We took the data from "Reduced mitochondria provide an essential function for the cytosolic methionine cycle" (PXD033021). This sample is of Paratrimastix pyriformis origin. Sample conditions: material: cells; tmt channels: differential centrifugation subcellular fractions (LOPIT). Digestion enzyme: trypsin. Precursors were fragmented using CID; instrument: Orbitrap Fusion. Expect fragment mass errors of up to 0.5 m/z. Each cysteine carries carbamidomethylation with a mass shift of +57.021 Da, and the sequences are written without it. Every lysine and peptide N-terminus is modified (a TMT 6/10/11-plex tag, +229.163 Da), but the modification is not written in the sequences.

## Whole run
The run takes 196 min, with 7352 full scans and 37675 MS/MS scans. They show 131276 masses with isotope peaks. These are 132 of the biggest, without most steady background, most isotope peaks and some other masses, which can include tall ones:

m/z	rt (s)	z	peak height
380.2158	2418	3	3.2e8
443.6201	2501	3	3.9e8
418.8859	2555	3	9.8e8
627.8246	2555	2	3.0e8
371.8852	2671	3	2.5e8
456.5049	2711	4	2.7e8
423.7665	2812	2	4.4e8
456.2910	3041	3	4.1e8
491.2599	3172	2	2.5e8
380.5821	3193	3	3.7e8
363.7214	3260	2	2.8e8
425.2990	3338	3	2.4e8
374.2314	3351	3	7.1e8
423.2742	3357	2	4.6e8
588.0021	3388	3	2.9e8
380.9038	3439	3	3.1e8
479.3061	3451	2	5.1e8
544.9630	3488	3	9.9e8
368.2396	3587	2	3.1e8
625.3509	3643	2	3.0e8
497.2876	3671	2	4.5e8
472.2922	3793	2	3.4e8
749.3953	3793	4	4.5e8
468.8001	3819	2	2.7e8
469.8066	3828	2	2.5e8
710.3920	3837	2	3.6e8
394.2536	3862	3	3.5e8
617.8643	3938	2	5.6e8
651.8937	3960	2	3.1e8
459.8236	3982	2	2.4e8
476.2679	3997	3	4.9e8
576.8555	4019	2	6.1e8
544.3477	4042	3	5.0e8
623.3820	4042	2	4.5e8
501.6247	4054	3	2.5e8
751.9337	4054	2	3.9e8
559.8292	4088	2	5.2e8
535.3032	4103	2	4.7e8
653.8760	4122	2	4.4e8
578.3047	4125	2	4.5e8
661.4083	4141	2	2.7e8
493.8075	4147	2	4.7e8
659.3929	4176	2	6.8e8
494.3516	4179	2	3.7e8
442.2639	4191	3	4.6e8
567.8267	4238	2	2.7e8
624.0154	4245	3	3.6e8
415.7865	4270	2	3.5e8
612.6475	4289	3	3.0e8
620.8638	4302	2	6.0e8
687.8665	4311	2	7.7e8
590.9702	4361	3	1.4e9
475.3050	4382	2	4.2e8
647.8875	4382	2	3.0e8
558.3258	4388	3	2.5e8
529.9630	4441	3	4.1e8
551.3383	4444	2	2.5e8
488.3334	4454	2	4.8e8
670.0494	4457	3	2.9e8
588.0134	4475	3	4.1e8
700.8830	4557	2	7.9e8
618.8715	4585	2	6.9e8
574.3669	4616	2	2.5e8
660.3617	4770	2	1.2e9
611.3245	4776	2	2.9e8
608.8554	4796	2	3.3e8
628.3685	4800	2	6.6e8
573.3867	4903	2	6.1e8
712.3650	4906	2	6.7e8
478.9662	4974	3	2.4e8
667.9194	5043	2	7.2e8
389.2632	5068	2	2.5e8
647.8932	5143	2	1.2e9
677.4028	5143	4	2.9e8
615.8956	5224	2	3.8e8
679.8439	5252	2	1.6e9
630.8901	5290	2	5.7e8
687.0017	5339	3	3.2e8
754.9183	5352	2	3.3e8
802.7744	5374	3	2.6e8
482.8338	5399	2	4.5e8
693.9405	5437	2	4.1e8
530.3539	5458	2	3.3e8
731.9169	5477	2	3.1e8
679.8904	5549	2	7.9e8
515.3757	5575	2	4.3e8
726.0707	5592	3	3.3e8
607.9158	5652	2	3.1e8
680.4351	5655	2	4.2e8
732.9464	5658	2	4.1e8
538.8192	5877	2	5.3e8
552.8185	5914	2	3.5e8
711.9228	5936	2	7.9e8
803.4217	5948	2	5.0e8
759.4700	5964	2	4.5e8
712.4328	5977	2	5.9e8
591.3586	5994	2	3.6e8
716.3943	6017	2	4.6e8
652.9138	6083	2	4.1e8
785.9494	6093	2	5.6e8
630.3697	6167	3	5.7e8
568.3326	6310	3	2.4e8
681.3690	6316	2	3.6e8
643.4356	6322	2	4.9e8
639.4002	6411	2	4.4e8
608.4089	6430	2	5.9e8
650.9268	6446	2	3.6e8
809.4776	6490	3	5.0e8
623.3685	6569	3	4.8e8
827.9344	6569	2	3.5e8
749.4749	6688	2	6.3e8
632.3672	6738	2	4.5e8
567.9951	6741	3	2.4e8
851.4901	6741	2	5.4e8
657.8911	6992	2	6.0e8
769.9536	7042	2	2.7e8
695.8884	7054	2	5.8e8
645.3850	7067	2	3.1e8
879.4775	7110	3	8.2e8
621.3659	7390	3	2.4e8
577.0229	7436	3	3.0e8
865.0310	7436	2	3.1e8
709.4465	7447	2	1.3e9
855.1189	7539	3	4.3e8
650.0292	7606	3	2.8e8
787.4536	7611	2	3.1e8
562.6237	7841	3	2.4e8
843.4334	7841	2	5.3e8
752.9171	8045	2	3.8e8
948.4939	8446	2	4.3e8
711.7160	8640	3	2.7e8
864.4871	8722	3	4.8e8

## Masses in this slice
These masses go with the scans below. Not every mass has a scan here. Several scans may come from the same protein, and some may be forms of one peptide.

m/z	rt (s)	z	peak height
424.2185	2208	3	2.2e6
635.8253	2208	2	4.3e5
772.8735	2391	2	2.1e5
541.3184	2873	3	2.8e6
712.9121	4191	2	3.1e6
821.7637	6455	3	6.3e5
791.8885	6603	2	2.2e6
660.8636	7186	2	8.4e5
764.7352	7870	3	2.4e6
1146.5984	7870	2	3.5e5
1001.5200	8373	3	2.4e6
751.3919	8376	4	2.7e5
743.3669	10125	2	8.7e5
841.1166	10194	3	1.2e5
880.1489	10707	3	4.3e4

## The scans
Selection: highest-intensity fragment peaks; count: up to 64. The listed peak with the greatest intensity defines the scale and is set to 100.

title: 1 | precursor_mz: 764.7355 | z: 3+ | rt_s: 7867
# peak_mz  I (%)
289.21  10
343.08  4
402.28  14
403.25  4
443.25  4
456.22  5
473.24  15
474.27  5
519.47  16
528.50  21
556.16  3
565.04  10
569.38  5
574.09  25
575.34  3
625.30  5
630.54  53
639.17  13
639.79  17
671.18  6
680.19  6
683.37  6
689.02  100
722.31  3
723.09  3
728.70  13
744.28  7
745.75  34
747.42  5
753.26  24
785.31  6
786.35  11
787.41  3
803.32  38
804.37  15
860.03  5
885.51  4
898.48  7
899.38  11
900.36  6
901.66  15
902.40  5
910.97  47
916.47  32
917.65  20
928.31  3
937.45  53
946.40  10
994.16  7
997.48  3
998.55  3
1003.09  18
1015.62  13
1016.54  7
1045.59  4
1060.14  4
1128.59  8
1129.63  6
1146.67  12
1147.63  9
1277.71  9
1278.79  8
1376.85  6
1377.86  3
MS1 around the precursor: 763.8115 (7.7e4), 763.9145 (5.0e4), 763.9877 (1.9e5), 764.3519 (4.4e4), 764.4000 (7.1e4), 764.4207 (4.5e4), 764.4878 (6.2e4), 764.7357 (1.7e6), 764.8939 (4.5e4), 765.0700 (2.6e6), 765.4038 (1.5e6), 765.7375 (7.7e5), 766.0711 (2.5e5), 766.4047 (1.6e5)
Fragment annotation: 289.21 y2; 343.08 b1; 402.28 y3; 403.25 y3 M+1; 473.24 y4; 474.27 y4 M+1; 569.38 b3; 574.09 y10++ or y5; 630.54 b9-H2O++; 639.79 b9++; 683.37 b4; 689.02 b10++; 745.75 b11++; 785.31 y7-H2O; 786.35 y7-NH3; 787.41 y7-NH3 M+1; 803.32 y7; 804.37 y7 M+1; 860.03 b13++; 885.51 b6; 898.48 y8-H2O; 899.38 y8-NH3; 900.36 y8-NH3 M+1; 901.66 b14-H2O++; 916.47 y8; 917.65 y8 M+1; 937.45 b15-H2O++; 946.40 b15++; 998.55 y9-NH3; 1015.62 y9; 1016.54 y9 M+1; 1045.59 b7; 1146.67 y10 or b8; 1277.71 b9; 1278.79 b9 M+1; 1376.85 b10; 1377.86 b10 M+1
Hits:
1. LILNSDCTMVLDNTALNR	0.99
Protein: Tubulin gamma chain (PAPYR_7514, A0ABQ8UFI4)

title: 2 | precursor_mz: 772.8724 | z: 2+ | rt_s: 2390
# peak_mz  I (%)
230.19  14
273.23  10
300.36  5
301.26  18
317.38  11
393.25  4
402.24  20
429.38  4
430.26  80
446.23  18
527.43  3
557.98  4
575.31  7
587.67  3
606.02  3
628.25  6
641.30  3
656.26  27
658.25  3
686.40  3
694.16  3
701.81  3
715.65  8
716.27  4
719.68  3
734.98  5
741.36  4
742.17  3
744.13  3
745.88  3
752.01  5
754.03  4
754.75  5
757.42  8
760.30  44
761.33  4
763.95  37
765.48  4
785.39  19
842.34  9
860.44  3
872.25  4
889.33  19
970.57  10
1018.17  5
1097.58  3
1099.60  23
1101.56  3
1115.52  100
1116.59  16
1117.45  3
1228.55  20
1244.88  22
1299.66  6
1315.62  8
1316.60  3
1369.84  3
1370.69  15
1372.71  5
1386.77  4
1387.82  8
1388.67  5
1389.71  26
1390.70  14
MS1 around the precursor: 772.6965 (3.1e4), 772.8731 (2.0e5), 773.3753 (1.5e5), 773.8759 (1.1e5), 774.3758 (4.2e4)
Fragment annotation: 273.23 a1; 301.26 b1; 317.38 y3; 402.24 a2; 430.26 b2; 446.23 y4; 527.43 b3; 575.31 y5; 628.25 a4; 656.26 b4; 686.40 y6-NH3; 757.42 a5; 760.30 y7; 761.33 y7 M+1; 763.95 precursor-H2O++; 785.39 b5; 842.34 b6; 889.33 y8; 970.57 b7; 1097.58 y10-H2O; 1099.60 b8; 1115.52 y10; 1116.59 y10 M+1; 1228.55 b9; 1299.66 b10; 1370.69 b11
Hits:
1. AEPEEGQEEAAR	0.99
Protein: Tubulin gamma chain (PAPYR_7514, A0ABQ8UFI4)

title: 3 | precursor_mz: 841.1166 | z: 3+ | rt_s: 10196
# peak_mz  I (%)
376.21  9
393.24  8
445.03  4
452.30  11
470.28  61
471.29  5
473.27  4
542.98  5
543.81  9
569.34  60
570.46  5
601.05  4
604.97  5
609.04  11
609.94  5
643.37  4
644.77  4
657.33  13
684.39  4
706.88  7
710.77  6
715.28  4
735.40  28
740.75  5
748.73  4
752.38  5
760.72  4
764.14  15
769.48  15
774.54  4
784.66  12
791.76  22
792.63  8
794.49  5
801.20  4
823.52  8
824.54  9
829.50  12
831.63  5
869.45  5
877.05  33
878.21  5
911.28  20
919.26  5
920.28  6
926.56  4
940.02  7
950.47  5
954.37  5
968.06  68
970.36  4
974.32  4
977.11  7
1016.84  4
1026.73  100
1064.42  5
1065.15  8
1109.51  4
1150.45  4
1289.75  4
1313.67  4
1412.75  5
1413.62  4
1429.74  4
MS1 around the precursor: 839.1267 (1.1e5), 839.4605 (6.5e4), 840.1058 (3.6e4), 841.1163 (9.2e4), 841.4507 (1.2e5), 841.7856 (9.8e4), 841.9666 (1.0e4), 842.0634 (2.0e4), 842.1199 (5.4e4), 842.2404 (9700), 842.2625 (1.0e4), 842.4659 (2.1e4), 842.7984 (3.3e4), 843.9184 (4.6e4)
Fragment annotation: 393.24 b1; 452.30 y4-H2O; 470.28 y4; 471.29 y4 M+1; 569.34 y5; 570.46 y5 M+1; 604.97 y12++; 657.33 b9++; 706.88 b10++; 735.40 b11++; 769.48 y7; 791.76 b12++; 823.52 y8-NH3; 829.50 a5; 877.05 b14++; 968.06 b16-H2O++; 977.11 b16++; 1026.73 b17++; 1065.15 y20++; 1313.67 b9; 1412.75 b10; 1413.62 b10 M+1
Hits:
1. YPGYM[Oxidation]NNDLVGLVASLVPTPR	0.90
Protein: Tubulin gamma chain (PAPYR_7514, A0ABQ8UFI4)

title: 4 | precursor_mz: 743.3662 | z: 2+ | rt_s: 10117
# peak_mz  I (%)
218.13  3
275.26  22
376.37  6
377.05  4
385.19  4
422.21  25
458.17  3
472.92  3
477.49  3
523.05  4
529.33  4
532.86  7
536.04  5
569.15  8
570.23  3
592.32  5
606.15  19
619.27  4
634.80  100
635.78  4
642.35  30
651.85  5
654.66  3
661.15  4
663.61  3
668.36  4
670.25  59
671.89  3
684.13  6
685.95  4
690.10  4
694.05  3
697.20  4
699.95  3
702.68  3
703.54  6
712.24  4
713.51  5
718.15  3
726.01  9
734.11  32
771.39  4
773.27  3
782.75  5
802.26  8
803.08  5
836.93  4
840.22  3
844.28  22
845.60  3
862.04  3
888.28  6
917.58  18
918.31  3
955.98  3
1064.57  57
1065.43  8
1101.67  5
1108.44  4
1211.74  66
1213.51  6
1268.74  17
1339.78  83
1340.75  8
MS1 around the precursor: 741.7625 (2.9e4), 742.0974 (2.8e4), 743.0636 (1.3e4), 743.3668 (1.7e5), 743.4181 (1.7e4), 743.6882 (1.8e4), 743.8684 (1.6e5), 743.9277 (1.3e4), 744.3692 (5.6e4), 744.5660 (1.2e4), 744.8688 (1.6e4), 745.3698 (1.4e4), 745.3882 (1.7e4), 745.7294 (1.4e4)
Fragment annotation: 218.13 y2; 275.26 y3; 422.21 y4; 458.17 b2; 529.33 b3; 569.15 y5; 570.23 y5 M+1; 642.35 b4; 734.11 precursor-H2O++; 844.28 y7; 917.58 b6; 1064.57 b7; 1065.43 b7 M+1; 1211.74 b8; 1268.74 b9; 1339.78 b10; 1340.75 b10 M+1
Hits:
1. IDAICDFFGAQ	0.99
Protein: Adenylate kinase (PAPYR_6951, A0ABQ8UE67)

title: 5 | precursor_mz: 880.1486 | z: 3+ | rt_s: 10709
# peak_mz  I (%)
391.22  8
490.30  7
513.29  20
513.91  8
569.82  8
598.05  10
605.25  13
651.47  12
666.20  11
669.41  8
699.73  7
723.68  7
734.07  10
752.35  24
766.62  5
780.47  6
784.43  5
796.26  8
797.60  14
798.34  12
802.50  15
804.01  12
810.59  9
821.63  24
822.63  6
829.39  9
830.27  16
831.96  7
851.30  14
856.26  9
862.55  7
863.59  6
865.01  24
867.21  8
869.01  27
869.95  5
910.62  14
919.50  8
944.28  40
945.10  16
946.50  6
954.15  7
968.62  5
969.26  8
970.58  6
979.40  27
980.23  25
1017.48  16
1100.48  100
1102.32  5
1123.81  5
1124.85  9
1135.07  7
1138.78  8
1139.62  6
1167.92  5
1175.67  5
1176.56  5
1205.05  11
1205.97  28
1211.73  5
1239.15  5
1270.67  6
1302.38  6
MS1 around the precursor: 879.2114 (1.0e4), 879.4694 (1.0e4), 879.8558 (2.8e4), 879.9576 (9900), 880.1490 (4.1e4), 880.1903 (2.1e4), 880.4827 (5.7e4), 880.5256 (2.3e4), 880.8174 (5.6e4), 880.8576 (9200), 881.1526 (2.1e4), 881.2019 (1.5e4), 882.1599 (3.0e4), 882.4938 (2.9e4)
Fragment annotation: 391.22 y3; 605.25 y5; 651.47 b10++; 669.41 y12++; 752.35 y6; 784.43 b5; 798.34 y14-H2O++; 821.63 b14-H2O++; 851.30 y7; 944.28 b16++; 968.62 b7; 979.40 y8; 1017.48 b17++; 1124.85 b19++; 1138.78 b9; 1139.62 b9 M+1
Hits:
1. LQTLVALGLYDGSVQVFDVTDR	0.90
Protein: Tubulin gamma chain (PAPYR_7514, A0ABQ8UFI4)

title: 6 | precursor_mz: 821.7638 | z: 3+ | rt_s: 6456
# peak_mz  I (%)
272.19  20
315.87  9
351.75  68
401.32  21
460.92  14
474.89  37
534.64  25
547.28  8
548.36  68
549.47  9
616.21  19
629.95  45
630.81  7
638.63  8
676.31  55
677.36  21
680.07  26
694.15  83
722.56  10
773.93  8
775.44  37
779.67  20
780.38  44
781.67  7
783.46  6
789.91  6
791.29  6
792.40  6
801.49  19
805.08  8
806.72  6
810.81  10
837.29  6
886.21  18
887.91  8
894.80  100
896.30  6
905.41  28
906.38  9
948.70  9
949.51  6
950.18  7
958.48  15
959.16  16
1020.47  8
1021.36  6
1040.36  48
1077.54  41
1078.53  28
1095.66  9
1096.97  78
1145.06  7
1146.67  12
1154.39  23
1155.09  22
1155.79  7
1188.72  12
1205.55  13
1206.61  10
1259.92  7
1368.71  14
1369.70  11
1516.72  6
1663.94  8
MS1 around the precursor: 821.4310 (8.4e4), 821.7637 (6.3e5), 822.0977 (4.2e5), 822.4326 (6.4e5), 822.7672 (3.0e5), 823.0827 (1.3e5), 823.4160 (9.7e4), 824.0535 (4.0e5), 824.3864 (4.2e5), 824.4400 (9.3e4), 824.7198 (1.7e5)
Fragment annotation: 272.19 y2; 351.75 b2++; 401.32 b3++; 474.89 b4++; 548.36 y4; 549.47 y4 M+1; 629.95 b6++; 676.31 y5; 677.36 y5 M+1; 694.15 b7++; 722.56 b8++; 780.38 b9++; 783.46 b3-H2O; 791.29 y6; 801.49 b3; 894.80 b11++; 905.41 y7; 906.38 y7 M+1; 948.70 b4; 958.48 b12++; 1020.47 y8; 1021.36 y8 M+1; 1040.36 b13++; 1077.54 y9; 1078.53 y9 M+1; 1095.66 b5; 1096.97 b14++; 1145.06 b15++; 1205.55 y10; 1206.61 y10 M+1; 1368.71 y11 or b7-H2O
Hits:
1. KDVFFYQGDNDQYIPR	0.99
Protein: Tubulin gamma chain (PAPYR_7514, A0ABQ8UFI4)

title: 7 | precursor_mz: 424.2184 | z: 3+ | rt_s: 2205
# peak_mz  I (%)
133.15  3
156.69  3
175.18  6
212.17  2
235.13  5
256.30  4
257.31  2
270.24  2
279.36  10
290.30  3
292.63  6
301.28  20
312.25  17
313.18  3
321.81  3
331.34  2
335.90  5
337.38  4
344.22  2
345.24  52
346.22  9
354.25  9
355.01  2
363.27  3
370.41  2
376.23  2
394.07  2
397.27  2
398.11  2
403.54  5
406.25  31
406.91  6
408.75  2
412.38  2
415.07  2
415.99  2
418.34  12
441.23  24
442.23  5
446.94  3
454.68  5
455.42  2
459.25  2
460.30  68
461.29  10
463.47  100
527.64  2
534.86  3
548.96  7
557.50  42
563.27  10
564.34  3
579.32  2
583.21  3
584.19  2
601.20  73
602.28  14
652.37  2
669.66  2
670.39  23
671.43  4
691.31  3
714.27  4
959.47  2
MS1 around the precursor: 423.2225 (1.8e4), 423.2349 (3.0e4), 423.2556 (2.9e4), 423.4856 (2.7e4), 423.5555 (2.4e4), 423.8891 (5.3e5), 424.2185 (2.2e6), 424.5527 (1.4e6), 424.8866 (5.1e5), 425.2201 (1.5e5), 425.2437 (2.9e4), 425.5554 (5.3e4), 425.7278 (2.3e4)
Fragment annotation: 156.69 y2++; 175.18 y1; 279.36 b3++; 301.28 y4++; 312.25 y2; 335.90 b4++; 406.25 y6++; 418.34 precursor-H2O+++; 441.23 y3; 460.30 b2; 461.29 b2 M+1; 548.96 b7++; 557.50 b3; 601.20 y4; 602.28 y4 M+1; 670.39 b4; 671.43 b4 M+1; 959.47 b6
Hits:
1. TEPLCEHR	0.99
Protein: Tubulin gamma chain (PAPYR_7514, A0ABQ8UFI4)

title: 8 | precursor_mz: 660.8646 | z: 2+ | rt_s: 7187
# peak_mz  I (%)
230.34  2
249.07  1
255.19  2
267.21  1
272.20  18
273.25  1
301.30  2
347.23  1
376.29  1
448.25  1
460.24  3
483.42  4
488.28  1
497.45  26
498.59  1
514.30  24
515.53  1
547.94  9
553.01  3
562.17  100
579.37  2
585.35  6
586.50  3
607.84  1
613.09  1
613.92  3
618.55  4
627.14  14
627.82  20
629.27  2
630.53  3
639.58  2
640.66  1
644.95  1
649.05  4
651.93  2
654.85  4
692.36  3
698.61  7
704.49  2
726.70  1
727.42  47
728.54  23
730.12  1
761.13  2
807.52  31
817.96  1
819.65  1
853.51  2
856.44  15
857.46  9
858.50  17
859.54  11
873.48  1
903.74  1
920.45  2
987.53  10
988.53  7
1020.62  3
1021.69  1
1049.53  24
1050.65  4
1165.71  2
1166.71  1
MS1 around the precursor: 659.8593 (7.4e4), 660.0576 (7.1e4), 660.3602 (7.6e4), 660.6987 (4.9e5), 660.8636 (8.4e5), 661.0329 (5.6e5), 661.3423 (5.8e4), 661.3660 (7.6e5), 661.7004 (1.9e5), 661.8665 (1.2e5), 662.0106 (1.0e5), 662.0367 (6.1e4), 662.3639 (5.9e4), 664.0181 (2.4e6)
Fragment annotation: 272.20 y2; 514.30 y4; 629.27 y5; 651.93 precursor-H2O++; 692.36 b4; 807.52 b5; 856.44 y7-NH3; 857.46 y7-NH3 M+1; 920.45 b6; 1020.62 y8; 1021.69 y8 M+1; 1049.53 b7; 1050.65 b7 M+1
Hits:
1. AFMIDLEPR	0.99
Protein: Tubulin gamma chain (PAPYR_7514, A0ABQ8UFI4)

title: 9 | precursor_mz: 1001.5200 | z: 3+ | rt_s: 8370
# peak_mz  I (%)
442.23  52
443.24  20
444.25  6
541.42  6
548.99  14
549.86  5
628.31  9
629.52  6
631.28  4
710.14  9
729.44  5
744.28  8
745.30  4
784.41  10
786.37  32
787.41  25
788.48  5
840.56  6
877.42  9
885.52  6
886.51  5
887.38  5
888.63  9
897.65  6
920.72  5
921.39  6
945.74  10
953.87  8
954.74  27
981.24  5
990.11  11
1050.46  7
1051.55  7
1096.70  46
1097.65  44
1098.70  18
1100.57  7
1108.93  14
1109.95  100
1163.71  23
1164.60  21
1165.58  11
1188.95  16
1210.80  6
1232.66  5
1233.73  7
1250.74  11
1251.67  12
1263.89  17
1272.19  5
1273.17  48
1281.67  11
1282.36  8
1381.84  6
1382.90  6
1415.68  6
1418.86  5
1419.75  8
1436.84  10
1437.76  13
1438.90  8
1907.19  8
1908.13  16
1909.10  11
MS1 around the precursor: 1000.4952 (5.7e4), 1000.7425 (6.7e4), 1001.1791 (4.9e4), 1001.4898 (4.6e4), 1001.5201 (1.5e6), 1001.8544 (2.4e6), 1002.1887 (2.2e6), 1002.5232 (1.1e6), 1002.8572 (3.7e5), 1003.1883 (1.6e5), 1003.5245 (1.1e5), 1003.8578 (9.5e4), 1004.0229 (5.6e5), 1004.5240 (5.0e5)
Fragment annotation: 442.23 y4; 443.24 y4 M+1; 541.42 y5; 548.99 y11++; 628.31 y6; 729.44 y7; 784.41 y16++; 786.37 y8; 877.42 y17++; 885.52 y9; 888.63 b14-H2O++; 897.65 b14++; 920.72 y18++; 1096.70 y11; 1108.93 b18++; 1163.71 b8; 1164.60 b8 M+1; 1232.66 b9-H2O; 1233.73 b9-NH3; 1250.74 b9; 1272.19 b22-H2O++; 1381.84 y14; 1382.90 y14 M+1; 1418.86 b10-H2O; 1419.75 b10-NH3; 1436.84 b10
Hits:
1. AIETENYLSWGQGDLPNVGTSVPVAR	0.99
Protein: Tubulin gamma chain (PAPYR_7514, A0ABQ8UFI4)

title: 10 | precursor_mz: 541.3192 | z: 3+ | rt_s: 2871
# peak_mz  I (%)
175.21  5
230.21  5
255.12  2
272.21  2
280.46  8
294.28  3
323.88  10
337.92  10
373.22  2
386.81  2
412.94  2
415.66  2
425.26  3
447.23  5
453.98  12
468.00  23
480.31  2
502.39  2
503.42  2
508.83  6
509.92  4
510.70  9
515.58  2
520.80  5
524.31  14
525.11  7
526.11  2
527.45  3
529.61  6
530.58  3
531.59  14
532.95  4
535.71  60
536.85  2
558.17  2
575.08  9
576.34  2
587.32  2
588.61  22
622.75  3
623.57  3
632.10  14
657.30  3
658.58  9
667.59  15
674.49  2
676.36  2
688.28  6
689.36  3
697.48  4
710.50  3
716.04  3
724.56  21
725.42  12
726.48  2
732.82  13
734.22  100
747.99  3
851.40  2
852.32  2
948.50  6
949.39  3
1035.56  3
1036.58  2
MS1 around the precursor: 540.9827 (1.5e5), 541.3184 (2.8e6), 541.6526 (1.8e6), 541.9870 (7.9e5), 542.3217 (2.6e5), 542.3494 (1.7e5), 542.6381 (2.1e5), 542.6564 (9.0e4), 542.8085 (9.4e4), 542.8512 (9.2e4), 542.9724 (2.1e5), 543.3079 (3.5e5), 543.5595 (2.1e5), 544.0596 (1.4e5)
Fragment annotation: 175.21 y1; 294.28 b1++; 337.92 b2++; 447.23 y4; 468.00 b4++; 524.31 b5++; 535.71 precursor-H2O+++; 575.08 y5; 588.61 b6++; 632.10 b7++; 658.58 b8-H2O++; 667.59 b8++; 688.28 y6; 689.36 y6 M+1; 724.56 b9++; 851.40 y7; 948.50 y8; 949.39 y8 M+1; 1035.56 y9; 1036.58 y9 M+1
Hits:
1. KSPYIQSANR	0.99
Protein: Tubulin gamma chain (PAPYR_7514, A0ABQ8UFI4)

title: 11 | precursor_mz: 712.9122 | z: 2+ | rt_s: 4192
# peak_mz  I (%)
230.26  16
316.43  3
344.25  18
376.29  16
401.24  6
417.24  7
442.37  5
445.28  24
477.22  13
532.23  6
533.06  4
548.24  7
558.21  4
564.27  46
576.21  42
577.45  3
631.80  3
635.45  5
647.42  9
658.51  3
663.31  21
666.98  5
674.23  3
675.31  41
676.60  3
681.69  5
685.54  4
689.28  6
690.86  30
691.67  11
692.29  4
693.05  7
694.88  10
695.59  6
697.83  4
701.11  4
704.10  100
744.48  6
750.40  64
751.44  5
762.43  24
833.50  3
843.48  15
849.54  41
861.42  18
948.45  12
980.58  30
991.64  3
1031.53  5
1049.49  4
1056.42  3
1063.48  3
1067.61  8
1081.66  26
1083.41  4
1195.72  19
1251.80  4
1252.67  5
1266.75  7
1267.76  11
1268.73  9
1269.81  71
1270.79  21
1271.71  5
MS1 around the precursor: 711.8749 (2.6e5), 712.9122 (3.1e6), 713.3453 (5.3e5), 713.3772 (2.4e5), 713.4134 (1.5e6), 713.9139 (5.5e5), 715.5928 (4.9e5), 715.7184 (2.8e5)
Fragment annotation: 344.25 b1; 376.29 y1; 417.24 a2; 445.28 b2; 477.22 y2; 548.24 a3; 558.21 b3-H2O; 564.27 y3; 576.21 b3; 647.42 a4; 663.31 y4; 675.31 b4; 704.10 precursor-H2O++; 744.48 b5-H2O; 750.40 y5; 751.44 y5 M+1; 762.43 b5; 833.50 a6; 843.48 b6-H2O; 849.54 y6; 861.42 b6; 948.45 b7; 980.58 y7; 1031.53 b8-H2O; 1049.49 b8; 1063.48 y8-H2O; 1081.66 y8
Hits:
1. NTMVSVSTK	0.99
Protein: Tubulin gamma chain (PAPYR_7514, A0ABQ8UFI4)

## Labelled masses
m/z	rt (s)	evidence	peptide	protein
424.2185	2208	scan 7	TEPLCEHR	Tubulin gamma chain (A0ABQ8UFI4)
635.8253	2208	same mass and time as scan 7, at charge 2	TEPLCEHR	Tubulin gamma chain (A0ABQ8UFI4)
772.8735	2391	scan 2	AEPEEGQEEAAR	Tubulin gamma chain (A0ABQ8UFI4)
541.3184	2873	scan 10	KSPYIQSANR	Tubulin gamma chain (A0ABQ8UFI4)
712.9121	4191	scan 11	NTMVSVSTK	Tubulin gamma chain (A0ABQ8UFI4)
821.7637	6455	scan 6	KDVFFYQGDNDQYIPR	Tubulin gamma chain (A0ABQ8UFI4)
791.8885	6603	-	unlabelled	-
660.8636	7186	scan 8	AFMIDLEPR	Tubulin gamma chain (A0ABQ8UFI4)
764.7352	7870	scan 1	LILNSDCTMVLDNTALNR	Tubulin gamma chain (A0ABQ8UFI4)
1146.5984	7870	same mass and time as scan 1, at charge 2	LILNSDCTMVLDNTALNR	Tubulin gamma chain (A0ABQ8UFI4)
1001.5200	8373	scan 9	AIETENYLSWGQGDLPNVGTSVPVAR	Tubulin gamma chain (A0ABQ8UFI4)
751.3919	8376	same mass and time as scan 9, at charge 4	AIETENYLSWGQGDLPNVGTSVPVAR	Tubulin gamma chain (A0ABQ8UFI4)
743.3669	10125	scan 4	IDAICDFFGAQ	Adenylate kinase (A0ABQ8UE67)
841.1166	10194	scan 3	YPGYM[Oxidation]NNDLVGLVASLVPTPR	Tubulin gamma chain (A0ABQ8UFI4)
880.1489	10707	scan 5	LQTLVALGLYDGSVQVFDVTDR	Tubulin gamma chain (A0ABQ8UFI4)

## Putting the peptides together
- Scans 1, 2, 3, 5, 6, 7, 8, 9, 10 and 11: 10 peptides of Tubulin gamma chain (PAPYR_7514, A0ABQ8UFI4). These scans cover residues 48-72, 194-211, 244-264, 301-309, 359-368, 431-456, 724-735, 846-867 and 1227-1234 of its 1318 residues.